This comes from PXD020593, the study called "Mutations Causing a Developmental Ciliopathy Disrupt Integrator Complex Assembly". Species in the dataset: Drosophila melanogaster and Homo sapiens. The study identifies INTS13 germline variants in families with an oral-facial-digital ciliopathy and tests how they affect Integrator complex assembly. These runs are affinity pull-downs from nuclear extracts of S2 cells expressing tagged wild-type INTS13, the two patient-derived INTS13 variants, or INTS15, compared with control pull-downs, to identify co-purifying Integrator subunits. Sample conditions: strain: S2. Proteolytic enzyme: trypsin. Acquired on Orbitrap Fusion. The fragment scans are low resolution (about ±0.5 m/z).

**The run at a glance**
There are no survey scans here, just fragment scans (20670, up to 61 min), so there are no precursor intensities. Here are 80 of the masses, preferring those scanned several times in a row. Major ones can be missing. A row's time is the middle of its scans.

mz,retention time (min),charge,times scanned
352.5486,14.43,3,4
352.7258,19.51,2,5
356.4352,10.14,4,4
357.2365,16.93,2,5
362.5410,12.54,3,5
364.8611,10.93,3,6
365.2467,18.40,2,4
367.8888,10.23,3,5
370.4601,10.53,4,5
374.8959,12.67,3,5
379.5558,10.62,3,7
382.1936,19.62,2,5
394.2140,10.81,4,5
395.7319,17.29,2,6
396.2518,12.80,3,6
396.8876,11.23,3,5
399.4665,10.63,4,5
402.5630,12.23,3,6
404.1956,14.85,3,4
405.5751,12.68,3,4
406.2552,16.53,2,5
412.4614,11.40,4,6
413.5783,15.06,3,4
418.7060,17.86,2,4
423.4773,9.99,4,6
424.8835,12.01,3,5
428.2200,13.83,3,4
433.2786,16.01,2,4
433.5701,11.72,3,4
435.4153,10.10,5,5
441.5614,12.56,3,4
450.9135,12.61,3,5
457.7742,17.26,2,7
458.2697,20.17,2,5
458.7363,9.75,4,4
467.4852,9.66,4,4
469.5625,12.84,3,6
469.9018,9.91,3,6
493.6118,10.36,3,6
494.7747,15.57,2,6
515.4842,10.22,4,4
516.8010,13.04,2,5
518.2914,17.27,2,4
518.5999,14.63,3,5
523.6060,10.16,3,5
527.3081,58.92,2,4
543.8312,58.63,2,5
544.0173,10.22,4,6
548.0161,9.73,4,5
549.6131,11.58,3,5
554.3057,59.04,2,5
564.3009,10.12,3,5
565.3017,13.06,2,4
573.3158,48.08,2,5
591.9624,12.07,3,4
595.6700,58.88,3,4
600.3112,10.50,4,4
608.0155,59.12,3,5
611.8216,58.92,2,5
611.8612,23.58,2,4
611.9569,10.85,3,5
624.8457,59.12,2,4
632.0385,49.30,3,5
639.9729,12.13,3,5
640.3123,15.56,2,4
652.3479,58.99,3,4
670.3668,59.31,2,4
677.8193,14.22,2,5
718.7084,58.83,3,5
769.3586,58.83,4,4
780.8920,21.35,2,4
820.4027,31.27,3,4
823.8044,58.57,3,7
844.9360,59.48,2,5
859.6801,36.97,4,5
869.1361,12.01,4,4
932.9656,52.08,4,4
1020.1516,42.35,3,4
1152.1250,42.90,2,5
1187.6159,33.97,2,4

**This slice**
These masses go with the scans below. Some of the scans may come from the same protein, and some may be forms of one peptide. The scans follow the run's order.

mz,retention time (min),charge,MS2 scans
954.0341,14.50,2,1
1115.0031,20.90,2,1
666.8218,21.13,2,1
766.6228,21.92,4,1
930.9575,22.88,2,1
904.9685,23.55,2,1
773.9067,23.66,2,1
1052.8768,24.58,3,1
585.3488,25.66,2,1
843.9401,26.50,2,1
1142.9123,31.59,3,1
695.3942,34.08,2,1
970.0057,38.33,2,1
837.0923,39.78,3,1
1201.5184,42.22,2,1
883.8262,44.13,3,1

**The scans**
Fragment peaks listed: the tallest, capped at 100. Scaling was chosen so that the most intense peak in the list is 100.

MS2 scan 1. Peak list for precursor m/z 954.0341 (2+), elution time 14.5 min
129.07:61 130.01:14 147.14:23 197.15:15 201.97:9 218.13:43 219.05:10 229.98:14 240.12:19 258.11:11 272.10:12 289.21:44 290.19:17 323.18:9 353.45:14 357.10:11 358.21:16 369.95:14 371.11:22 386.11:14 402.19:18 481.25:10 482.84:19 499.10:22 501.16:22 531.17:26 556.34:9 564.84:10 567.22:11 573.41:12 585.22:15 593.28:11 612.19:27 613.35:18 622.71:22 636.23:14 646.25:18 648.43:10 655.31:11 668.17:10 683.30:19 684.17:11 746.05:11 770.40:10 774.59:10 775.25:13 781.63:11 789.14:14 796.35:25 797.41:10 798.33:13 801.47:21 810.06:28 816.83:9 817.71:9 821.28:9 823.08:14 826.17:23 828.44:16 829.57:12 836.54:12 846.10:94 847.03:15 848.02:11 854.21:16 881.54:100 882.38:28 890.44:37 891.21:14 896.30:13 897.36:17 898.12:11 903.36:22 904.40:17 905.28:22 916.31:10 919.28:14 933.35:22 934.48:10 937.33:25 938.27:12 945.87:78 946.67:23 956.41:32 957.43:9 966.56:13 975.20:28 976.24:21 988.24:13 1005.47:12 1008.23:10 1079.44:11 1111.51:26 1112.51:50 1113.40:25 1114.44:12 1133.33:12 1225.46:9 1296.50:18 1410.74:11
First choice: KQELIALHAKEDEIAAK, probability 99%
Fragment annotation: 147.14 (y1), 218.13 (y2), 289.21 (y3), 402.19 (y4), 531.17 (y5), 646.25 (y6), 775.25 (y7), 903.36 (y8), 1111.51 (y10), 556.34 (y10²⁺), 648.43 (y12²⁺), 890.44 (y16²⁺), 386.11 (b3), 499.10 (b4), 612.19 (b5), 683.30 (b6), 796.35 (b7), 933.35 (b8), 129.07 (y1-H2O), 240.12 (b2-NH3), 481.25 (b4-H2O), 916.31 (b8-NH3), 358.21 (a3), 655.31 (a6), 945.87 (precursor-NH3²⁺), 684.17 (b6 13C), 797.41 (b7 13C), 934.48 (b8 13C)

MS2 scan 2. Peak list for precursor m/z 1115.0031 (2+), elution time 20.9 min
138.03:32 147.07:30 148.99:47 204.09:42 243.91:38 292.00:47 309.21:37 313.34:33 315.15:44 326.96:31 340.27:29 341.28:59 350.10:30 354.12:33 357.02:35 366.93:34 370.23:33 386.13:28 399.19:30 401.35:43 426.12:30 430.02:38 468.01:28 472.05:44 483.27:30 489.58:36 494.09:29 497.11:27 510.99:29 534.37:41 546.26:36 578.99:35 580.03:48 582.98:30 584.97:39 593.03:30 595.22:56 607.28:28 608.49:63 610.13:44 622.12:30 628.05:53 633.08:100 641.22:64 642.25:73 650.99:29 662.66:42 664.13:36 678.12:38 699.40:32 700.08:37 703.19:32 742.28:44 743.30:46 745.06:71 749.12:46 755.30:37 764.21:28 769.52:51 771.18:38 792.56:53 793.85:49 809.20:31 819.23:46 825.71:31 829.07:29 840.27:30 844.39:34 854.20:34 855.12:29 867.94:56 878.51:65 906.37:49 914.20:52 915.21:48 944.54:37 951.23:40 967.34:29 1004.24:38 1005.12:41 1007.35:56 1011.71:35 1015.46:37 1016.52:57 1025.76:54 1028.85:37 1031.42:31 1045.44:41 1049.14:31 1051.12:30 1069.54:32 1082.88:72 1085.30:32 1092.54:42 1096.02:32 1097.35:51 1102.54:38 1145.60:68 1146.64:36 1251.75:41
First choice: MC(cam)SDLSTVNESVSSVGSSSPAK, probability 90%
Fragment annotation: 147.07 (y1), 315.15 (y3), 633.08 (y7), 819.23 (y9), 906.37 (y10), 1092.54 (y12), 292.00 (b2), 494.09 (b4), 607.28 (b5)

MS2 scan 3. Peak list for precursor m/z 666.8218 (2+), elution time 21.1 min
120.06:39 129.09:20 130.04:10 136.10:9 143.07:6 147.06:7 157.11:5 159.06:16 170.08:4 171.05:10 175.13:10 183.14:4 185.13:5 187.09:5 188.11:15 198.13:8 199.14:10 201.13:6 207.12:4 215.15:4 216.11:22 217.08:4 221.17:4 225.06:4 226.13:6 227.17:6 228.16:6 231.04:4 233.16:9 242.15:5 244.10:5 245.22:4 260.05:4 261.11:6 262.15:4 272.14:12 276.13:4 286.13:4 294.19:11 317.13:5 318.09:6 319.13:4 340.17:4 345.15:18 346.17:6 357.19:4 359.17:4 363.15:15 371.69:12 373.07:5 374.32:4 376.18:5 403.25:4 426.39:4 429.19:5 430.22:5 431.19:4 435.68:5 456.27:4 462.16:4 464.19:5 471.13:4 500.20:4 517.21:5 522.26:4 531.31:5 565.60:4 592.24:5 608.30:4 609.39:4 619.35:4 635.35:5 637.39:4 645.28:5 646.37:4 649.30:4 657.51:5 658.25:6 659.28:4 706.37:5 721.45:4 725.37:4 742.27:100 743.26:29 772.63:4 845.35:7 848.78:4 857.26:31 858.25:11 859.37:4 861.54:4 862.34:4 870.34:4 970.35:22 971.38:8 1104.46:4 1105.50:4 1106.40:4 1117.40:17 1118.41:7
First choice: NTFIDPQNMPR, probability 99%
Fragment annotation: 175.13 (y1), 272.14 (y2), 403.25 (y3), 517.21 (y4), 645.28 (y5), 742.27 (y6), 371.69 (y6²⁺), 857.26 (y7), 970.35 (y8), 1117.40 (y9), 216.11 (b2), 363.15 (b3), 500.20 (y4-NH3), 198.13 (b2-H2O), 199.14 (b2-NH3), 345.15 (b3-H2O), 188.11 (a2), 120.06 (immonium F), 743.26 (y6 13C), 858.25 (y7 13C), 971.38 (y8 13C), 1118.41 (y9 13C)

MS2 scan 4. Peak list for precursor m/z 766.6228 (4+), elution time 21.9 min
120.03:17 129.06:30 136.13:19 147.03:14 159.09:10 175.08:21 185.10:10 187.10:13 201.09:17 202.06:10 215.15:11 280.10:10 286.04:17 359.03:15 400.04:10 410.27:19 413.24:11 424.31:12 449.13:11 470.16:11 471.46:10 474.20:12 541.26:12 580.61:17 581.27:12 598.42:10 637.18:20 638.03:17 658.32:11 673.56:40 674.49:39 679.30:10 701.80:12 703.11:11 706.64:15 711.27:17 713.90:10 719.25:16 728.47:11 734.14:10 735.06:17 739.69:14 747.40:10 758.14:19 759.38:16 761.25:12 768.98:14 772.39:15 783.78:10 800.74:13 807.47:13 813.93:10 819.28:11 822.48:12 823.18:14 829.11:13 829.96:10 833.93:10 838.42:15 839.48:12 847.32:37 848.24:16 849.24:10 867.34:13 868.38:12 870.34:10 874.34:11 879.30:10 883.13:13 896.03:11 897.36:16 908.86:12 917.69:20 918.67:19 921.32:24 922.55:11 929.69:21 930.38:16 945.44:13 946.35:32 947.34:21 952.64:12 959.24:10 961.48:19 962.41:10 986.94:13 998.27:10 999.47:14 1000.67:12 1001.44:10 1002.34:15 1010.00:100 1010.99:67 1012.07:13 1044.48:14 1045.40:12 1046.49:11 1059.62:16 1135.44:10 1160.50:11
First choice: AAHVEEPIVVPMDTGHLEAEHEMAPTPR, probability 99%
Fragment annotation: 175.08 (y1), 470.16 (y4), 541.26 (y5), 838.42 (y15²⁺), 961.48 (y17²⁺), 1010.00 (y18²⁺), 673.56 (y18³⁺), 1059.62 (y19²⁺), 280.10 (b3), 637.18 (b6), 847.32 (b8), 424.31 (b8²⁺), 946.35 (b9), 896.03 (y16²⁺ or y24³⁺), 848.24 (b8 13C), 947.34 (b9 13C)

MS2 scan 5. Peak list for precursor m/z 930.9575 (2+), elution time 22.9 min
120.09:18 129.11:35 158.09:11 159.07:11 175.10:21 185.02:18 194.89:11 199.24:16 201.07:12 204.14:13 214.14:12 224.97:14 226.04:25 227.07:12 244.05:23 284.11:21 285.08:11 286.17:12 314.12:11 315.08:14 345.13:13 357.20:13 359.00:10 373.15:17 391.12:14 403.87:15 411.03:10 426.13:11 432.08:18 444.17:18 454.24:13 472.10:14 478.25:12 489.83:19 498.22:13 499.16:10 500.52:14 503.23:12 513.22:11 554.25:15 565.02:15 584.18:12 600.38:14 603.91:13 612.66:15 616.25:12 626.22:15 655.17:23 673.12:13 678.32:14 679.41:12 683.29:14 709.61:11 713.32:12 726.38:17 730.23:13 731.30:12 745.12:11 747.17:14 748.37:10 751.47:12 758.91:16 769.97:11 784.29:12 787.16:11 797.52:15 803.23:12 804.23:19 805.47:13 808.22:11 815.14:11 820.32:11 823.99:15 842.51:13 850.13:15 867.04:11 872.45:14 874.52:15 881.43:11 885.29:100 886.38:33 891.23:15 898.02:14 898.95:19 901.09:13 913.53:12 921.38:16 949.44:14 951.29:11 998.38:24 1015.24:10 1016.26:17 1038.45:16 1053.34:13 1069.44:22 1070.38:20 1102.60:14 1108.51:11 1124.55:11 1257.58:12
First choice: ENFVNSTALPQEDLQR, probability 99%
Fragment annotation: 175.10 (y1), 885.29 (y7), 998.38 (y8), 1069.44 (y9), 1257.58 (y11), 244.05 (b2), 391.12 (b3), 226.04 (b2-H2O), 373.15 (b3-H2O), 472.10 (b4-H2O), 673.12 (b6-H2O), 120.09 (immonium F), 886.38 (y7 13C)

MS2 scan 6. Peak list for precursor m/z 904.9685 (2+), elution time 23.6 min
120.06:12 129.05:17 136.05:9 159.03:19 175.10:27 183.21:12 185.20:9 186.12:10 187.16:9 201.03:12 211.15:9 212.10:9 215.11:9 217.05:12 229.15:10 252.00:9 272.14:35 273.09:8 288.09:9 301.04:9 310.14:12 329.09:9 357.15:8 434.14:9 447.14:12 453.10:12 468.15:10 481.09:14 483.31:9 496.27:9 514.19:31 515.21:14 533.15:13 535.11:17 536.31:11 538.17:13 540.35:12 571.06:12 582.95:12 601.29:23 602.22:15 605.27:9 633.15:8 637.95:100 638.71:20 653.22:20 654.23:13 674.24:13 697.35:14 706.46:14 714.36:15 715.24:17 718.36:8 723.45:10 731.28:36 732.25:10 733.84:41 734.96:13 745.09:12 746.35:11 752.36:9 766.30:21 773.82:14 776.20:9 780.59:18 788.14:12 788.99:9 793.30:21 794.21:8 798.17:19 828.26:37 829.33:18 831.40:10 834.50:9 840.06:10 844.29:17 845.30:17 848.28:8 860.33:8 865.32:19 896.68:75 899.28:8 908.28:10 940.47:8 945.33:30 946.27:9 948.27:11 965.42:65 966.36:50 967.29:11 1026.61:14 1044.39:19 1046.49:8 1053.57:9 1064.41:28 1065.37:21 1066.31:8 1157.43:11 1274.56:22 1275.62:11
First choice: FSANDPIVHNLSPLER, probability 99%
Fragment annotation: 175.10 (y1), 514.19 (y4), 601.29 (y5), 714.36 (y6), 828.26 (y7), 965.42 (y8), 483.31 (y8²⁺), 1064.41 (y9), 1274.56 (y11), 637.95 (y11²⁺), 535.11 (b5), 745.09 (b7), 844.29 (b8), 217.05 (b2-H2O), 288.09 (b3-H2O), 896.68 (precursor-NH3²⁺), 515.21 (y4 13C), 829.33 (y7 13C), 966.36 (y8 13C), 1065.37 (y9 13C), 1275.62 (y11 13C)

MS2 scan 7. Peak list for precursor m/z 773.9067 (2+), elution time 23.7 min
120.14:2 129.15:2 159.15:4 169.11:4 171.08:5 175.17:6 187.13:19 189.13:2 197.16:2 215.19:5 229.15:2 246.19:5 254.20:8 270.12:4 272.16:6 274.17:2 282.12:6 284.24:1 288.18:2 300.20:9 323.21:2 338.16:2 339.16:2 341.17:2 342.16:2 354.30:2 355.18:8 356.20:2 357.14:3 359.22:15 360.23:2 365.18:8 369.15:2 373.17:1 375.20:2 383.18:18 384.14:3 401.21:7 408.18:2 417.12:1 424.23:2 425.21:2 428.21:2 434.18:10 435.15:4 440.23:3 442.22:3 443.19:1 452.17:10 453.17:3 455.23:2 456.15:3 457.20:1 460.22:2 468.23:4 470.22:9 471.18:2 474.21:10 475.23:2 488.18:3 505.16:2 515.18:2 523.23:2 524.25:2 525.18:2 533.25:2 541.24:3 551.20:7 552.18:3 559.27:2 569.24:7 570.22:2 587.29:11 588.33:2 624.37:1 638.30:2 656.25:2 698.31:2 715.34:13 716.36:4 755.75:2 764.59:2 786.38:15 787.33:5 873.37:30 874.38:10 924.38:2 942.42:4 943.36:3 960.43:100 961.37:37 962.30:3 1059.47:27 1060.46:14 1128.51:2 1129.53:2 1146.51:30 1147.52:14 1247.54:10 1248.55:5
First choice: EGLTSVSSAQLDLAR, probability 99%
Fragment annotation: 175.17 (y1), 246.19 (y2), 359.22 (y3), 474.21 (y4), 715.34 (y6), 786.38 (y7), 873.37 (y8), 960.43 (y9), 1059.47 (y10), 1146.51 (y11), 1247.54 (y12), 187.13 (b2), 300.20 (b3), 401.21 (b4), 488.18 (b5), 341.17 (y3-H2O), 456.15 (y4-H2O), 1128.51 (y11-H2O), 169.11 (b2-H2O), 282.12 (b3-H2O), 383.18 (b4-H2O), 470.22 (b5-H2O), 656.25 (b7-H2O), 159.15 (a2), 272.16 (a3), 460.22 (a5), 559.27 (a6), 587.29 (y5 or b6), 360.23 (y3 13C), 471.18 (b5-H2O 13C), 475.23 (y4 13C), 716.36 (y6 13C), 787.33 (y7 13C), 874.38 (y8 13C), 961.37 (y9 13C), 1060.46 (y10 13C), 1147.52 (y11 13C), 1248.55 (y12 13C)

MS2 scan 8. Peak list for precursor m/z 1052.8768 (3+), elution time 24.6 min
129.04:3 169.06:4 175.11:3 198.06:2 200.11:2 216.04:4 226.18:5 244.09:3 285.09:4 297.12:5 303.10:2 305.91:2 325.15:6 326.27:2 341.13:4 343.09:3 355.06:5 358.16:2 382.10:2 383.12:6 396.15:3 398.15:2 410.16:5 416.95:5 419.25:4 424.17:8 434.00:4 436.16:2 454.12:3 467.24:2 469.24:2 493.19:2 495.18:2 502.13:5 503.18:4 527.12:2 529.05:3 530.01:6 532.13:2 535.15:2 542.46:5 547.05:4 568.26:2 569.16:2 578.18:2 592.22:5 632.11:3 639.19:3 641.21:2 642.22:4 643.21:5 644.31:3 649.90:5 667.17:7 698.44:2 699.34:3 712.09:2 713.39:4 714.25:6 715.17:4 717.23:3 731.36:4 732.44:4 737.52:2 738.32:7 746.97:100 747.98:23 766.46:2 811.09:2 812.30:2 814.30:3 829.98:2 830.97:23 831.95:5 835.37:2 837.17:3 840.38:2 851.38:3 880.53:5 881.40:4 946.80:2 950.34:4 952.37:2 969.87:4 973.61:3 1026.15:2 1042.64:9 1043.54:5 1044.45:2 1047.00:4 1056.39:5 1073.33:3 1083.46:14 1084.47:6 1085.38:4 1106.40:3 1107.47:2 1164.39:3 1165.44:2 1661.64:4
First choice: QSSMILAVNEPAGVVPAPPSQPQTSSTVHAR, probability 99%
Fragment annotation: 175.11 (y1), 383.12 (y3), 1083.46 (y10), 746.97 (y14²⁺), 830.97 (y16²⁺), 880.53 (y17²⁺), 1042.64 (y21²⁺), 216.04 (b2), 303.10 (b3), 731.36 (b7), 198.06 (b2-H2O), 285.09 (b3-H2O), 713.39 (b7-H2O), 1084.47 (y10 13C)

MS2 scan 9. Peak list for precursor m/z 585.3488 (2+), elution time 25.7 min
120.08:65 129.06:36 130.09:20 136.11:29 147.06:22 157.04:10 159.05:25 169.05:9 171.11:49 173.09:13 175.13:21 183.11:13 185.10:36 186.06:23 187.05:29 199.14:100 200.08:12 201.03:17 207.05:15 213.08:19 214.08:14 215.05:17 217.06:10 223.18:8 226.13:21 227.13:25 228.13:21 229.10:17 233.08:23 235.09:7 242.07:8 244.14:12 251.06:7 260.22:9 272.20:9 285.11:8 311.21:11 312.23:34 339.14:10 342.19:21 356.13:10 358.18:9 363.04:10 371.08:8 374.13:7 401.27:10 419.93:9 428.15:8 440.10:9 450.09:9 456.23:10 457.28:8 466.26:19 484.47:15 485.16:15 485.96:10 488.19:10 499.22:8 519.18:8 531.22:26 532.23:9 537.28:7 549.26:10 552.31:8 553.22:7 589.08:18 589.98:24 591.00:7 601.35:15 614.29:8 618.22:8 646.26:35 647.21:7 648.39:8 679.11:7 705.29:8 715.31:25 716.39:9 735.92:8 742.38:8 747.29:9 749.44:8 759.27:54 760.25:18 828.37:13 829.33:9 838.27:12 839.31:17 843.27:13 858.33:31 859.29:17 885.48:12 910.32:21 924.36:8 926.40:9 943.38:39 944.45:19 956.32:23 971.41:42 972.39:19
First choice: LIDLNLNNIK, probability 99%
Fragment annotation: 147.06 (y1), 260.22 (y2), 374.13 (y3), 488.19 (y4), 601.35 (y5), 715.31 (y6), 358.18 (y6²⁺), 828.37 (y7), 943.38 (y8), 227.13 (b2), 342.19 (b3), 129.06 (y1-H2O), 242.07 (y2-H2O), 926.40 (y8-NH3), 199.14 (a2), 716.39 (y6 13C), 944.45 (y8 13C)

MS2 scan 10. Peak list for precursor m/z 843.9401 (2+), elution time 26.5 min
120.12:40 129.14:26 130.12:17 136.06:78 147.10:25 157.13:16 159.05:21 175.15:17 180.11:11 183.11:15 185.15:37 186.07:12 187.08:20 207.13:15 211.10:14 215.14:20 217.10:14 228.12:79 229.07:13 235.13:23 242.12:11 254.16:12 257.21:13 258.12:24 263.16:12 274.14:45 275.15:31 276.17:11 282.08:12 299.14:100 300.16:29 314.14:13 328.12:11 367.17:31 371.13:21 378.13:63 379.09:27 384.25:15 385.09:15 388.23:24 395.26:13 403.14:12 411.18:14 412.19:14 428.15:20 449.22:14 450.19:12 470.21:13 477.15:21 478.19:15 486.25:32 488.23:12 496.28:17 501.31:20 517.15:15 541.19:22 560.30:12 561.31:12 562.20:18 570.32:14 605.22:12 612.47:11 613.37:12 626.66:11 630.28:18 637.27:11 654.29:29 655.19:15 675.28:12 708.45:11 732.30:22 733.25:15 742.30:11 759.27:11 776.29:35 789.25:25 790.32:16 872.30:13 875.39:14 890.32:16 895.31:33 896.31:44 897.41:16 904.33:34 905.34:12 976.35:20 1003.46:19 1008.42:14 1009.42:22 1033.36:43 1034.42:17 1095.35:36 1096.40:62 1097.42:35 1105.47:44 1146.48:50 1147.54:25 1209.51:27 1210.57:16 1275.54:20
First choice: LNALELENC(cam)ELLQK, probability 99%
Fragment annotation: 147.10 (y1), 388.23 (y3), 501.31 (y4), 630.28 (y5), 904.33 (y7), 1033.36 (y8), 1146.48 (y9), 1275.54 (y10), 228.12 (b2), 299.14 (b3), 412.19 (b4), 541.19 (b5), 654.29 (b6), 258.12 (y2-NH3), 371.13 (y3-NH3), 211.10 (b2-NH3), 282.08 (b3-NH3), 395.26 (b4-NH3), 637.27 (b6-NH3), 384.25 (a4), 655.19 (b6 13C), 905.34 (y7 13C), 1034.42 (y8 13C), 1147.54 (y9 13C)

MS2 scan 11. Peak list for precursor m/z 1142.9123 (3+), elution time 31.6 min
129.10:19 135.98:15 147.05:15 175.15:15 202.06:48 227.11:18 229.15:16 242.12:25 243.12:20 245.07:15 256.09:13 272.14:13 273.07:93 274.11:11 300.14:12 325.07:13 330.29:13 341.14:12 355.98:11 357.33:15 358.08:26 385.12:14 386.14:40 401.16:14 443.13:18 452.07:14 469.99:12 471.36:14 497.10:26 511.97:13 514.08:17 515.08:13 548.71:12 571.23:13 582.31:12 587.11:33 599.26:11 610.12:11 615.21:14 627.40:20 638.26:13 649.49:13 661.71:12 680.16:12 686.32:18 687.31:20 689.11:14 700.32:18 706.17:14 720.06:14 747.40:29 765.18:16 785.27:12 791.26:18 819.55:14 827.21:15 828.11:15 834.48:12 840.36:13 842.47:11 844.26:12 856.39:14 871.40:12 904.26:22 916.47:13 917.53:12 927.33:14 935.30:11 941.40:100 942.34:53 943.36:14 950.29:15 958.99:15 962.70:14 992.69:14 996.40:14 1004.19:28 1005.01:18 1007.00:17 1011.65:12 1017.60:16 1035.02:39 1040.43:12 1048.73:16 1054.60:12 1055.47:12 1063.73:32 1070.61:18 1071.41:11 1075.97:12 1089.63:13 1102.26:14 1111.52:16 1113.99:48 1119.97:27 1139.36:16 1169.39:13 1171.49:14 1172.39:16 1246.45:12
First choice: NSALQLDLDDDSASLQSQDIDKLPGTPTSILR, probability 99%
Fragment annotation: 175.15 (y1), 401.16 (y3), 686.32 (y6), 941.40 (y9), 1054.60 (y10), 649.49 (y12²⁺), 871.40 (y16²⁺), 1035.02 (y19²⁺), 1070.61 (y20²⁺), 1171.49 (y22²⁺), 202.06 (b2), 273.07 (b3), 386.14 (b4), 256.09 (b3-NH3), 245.07 (a3), 599.26 (a6), 1113.99 (y21²⁺ or b21-H2O²⁺), 942.34 (y9 13C)

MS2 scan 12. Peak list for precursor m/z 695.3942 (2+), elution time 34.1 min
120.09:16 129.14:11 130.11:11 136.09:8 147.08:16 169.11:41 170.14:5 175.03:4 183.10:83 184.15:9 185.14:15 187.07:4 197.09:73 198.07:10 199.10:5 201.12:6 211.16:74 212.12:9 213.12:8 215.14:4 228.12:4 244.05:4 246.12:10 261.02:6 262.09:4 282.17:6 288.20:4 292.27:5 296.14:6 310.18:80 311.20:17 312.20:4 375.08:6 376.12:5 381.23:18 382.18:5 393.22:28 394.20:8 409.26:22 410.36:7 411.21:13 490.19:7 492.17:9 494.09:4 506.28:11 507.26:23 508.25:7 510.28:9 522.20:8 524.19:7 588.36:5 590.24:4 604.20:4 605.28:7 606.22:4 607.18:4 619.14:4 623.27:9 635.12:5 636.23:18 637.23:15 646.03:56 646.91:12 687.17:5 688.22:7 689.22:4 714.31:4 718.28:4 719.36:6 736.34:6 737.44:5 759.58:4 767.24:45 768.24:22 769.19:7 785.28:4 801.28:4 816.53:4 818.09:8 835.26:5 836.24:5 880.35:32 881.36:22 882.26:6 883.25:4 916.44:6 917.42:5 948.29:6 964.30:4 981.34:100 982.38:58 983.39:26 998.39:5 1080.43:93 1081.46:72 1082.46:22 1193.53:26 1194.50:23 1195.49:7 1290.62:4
First choice: VPIVTIMENFVK, probability 99%
Fragment annotation: 147.08 (y1), 246.12 (y2), 393.22 (y3), 507.26 (y4), 636.23 (y5), 767.24 (y6), 880.35 (y7), 981.34 (y8), 1080.43 (y9), 1193.53 (y10), 1290.62 (y11), 646.03 (y11²⁺), 197.09 (b2), 310.18 (b3), 409.26 (b4), 510.28 (b5), 623.27 (b6), 129.14 (y1-H2O), 228.12 (y2-H2O), 490.19 (y4-NH3), 619.14 (y5-NH3), 964.30 (y8-NH3), 492.17 (b5-H2O), 605.28 (b6-H2O), 736.34 (b7-H2O), 169.11 (a2), 282.17 (a3), 381.23 (a4), 120.09 (immonium F), 394.20 (y3 13C), 410.36 (b4 13C), 508.25 (y4 13C), 768.24 (y6 13C), 881.36 (y7 13C), 982.38 (y8 13C), 1081.46 (y9 13C), 1194.50 (y10 13C)

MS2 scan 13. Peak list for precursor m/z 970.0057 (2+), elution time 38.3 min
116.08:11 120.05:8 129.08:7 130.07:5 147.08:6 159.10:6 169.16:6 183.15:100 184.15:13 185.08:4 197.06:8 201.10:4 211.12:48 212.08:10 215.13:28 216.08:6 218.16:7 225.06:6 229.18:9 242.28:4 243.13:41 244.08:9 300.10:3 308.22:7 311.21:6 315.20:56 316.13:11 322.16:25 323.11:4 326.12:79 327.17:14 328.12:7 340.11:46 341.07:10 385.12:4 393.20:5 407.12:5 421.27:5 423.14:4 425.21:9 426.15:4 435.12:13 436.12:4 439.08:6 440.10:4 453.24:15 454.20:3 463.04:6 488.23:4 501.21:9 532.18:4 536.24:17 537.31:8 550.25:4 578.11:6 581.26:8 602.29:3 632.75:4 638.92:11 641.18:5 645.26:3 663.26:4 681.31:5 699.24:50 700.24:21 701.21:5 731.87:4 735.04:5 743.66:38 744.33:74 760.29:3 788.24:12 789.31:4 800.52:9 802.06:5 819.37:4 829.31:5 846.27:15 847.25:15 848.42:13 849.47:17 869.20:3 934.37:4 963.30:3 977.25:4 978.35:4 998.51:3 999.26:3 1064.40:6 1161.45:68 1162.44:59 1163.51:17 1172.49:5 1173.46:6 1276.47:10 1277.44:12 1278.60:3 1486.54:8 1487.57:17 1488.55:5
First choice: ELPLPIDPSMFPTWPAK, probability 99%
Fragment annotation: 147.08 (y1), 218.16 (y2), 315.20 (y3), 501.21 (y4), 602.29 (y5), 699.24 (y6), 846.27 (y7), 1064.40 (y9), 1161.45 (y10), 581.26 (y10²⁺), 1276.47 (y11), 638.92 (y11²⁺), 1486.54 (y13), 744.33 (y13²⁺), 800.52 (y14²⁺), 243.13 (b2), 340.11 (b3), 453.24 (b4), 550.25 (b5), 663.26 (b6), 129.08 (y1-H2O), 201.10 (y2-NH3), 681.31 (y6-H2O), 829.31 (y7-NH3), 225.06 (b2-H2O), 322.16 (b3-H2O), 435.12 (b4-H2O), 532.18 (b5-H2O), 645.26 (b6-H2O), 760.29 (b7-H2O), 215.13 (a2), 425.21 (a4), 120.05 (immonium F), 159.10 (immonium W), 436.12 (b4-H2O 13C), 454.20 (b4 13C), 700.24 (y6 13C), 1162.44 (y10 13C)

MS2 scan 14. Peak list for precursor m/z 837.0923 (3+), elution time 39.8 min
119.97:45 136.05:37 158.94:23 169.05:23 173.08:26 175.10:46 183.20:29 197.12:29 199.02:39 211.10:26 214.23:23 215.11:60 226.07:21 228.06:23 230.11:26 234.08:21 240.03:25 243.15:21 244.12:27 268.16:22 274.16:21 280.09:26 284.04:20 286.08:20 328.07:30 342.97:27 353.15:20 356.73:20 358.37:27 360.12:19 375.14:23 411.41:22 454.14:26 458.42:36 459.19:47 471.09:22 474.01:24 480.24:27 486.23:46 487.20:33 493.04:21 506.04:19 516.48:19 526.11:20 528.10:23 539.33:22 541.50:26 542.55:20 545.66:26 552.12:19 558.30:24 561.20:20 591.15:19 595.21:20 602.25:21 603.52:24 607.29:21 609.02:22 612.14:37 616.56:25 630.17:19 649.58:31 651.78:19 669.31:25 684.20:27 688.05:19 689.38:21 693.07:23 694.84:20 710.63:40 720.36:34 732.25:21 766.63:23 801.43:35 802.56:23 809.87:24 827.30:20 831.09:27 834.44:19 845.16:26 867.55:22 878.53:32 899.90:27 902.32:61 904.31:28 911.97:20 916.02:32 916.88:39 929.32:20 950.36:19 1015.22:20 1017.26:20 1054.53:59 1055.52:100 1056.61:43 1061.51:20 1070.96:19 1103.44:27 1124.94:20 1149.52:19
First choice: unassigned

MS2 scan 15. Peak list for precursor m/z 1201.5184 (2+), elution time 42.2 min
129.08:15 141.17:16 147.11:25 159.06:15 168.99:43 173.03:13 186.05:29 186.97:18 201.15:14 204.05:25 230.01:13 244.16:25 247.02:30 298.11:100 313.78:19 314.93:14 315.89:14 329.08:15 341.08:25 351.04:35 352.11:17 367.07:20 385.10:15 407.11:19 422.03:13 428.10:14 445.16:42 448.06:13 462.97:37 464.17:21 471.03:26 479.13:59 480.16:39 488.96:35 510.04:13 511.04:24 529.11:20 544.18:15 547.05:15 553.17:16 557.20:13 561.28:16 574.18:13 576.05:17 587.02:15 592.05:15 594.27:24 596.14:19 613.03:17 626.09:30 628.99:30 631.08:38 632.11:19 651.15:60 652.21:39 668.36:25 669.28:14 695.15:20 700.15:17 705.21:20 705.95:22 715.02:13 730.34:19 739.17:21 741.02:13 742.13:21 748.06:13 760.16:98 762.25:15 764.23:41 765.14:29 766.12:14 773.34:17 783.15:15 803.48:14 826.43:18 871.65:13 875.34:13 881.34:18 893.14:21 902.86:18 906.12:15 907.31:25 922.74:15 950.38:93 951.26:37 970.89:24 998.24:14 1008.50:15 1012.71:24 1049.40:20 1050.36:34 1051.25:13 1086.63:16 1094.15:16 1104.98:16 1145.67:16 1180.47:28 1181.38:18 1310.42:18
First choice: MDTDPAEFWEMVGELGDGAFGK, probability 99%
Fragment annotation: 147.11 (y1), 204.05 (y2), 351.04 (y3), 422.03 (y4), 479.13 (y5), 594.27 (y6), 651.15 (y7), 764.23 (y8), 950.38 (y10), 1049.40 (y11), 1180.47 (y12), 247.02 (b2), 462.97 (b4), 631.08 (b6), 760.16 (b7), 907.31 (b8), 186.05 (y2-H2O), 875.34 (y9-H2O), 613.03 (b6-H2O), 742.13 (b7-H2O), 159.06 (immonium W), 632.11 (b6 13C), 951.26 (y10 13C), 1181.38 (y12 13C)

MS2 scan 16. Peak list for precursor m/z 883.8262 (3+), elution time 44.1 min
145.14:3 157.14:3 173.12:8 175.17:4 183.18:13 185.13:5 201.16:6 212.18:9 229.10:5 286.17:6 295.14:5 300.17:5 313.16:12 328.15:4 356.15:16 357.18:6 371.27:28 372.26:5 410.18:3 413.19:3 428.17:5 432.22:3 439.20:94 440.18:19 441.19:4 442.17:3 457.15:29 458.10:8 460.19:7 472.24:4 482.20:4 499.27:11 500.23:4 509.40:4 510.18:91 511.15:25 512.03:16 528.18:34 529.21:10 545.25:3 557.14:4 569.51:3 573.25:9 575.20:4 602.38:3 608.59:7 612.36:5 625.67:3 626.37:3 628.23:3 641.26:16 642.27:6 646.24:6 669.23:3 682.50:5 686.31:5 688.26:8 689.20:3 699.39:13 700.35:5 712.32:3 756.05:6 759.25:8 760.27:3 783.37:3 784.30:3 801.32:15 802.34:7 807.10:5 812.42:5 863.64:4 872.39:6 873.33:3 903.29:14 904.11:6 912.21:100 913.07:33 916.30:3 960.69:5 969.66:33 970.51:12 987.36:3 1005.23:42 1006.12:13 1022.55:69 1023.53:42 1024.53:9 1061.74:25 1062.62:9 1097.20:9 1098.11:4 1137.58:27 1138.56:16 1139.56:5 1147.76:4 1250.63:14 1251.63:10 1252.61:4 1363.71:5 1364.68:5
First choice: C(pyrocam)IVTALADPNTFLLDPLLSLKPVR, probability 70%
Fragment annotation: 175.17 (y1), 371.27 (y3), 499.27 (y4), 612.36 (y5), 699.39 (y6), 812.42 (y7), 1022.55 (y9), 1137.58 (y10), 1250.63 (y11), 1363.71 (y12), 756.05 (y13²⁺), 863.64 (y15²⁺), 912.21 (y16²⁺), 969.66 (y17²⁺), 1005.23 (y18²⁺), 1061.74 (y19²⁺), 1097.20 (y20²⁺), 1147.76 (y21²⁺), 356.15 (b3), 457.15 (b4), 528.18 (b5), 641.26 (b6), 712.32 (b7), 439.20 (b4-H2O), 510.18 (b5-H2O), 328.15 (a3), 372.26 (y3 13C), 440.18 (b4-H2O 13C), 458.10 (b4 13C), 500.23 (y4 13C), 511.15 (b5-H2O 13C), 529.21 (b5 13C), 642.27 (b6 13C), 1023.53 (y9 13C), 1138.56 (y10 13C), 1251.63 (y11 13C)

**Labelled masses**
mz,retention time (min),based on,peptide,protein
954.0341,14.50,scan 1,KQELIALHAKEDEIAAK,RpL19
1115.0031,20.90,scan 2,MC(cam)SDLSTVNESVSSVGSSSPAK,mus101-RA
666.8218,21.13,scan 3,NTFIDPQNMPR,Slik
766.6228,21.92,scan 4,AAHVEEPIVVPMDTGHLEAEHEMAPTPR,msl-3
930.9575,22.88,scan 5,ENFVNSTALPQEDLQR,msl-3
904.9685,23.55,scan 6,FSANDPIVHNLSPLER,IP13307p (Q4V527)
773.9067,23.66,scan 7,EGLTSVSSAQLDLAR,eIF3m
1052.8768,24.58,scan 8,QSSMILAVNEPAGVVPAPPSQPQTSSTVHAR,Slik
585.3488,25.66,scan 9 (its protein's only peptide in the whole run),LIDLNLNNIK,tmod (rests on one peptide)
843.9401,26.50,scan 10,LNALELENC(cam)ELLQK,IP13307p (Q4V527)
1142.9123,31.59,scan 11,NSALQLDLDDDSASLQSQDIDKLPGTPTSILR,Slik
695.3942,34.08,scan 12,VPIVTIMENFVK,msl-3
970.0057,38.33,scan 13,ELPLPIDPSMFPTWPAK,Pitslre
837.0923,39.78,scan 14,unknown,-
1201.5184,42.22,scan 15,MDTDPAEFWEMVGELGDGAFGK,Slik
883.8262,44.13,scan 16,C(pyrocam)IVTALADPNTFLLDPLLSLKPVR (uncertain),"eIF3m, if the peptide is right"

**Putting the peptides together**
- Scans 3, 8, 11 and 15: 4 peptides of Sterile20-like kinase, isoform B (Slik, Q9W179). These scans cover residues 29-50, 329-360, 662-692 and 1345-1355 of its 1703 residues.
- Scans 4, 5 and 12: 3 peptides of Protein male-specific lethal-3 (msl-3, P50536). These scans cover residues 117-144, 232-243 and 486-501 of its 512 residues.
- Scans 6 and 10: 2 peptides of IP13307p (CG15415, Q4V527). These scans cover residues 151-164 and 730-745 of its 790 residues.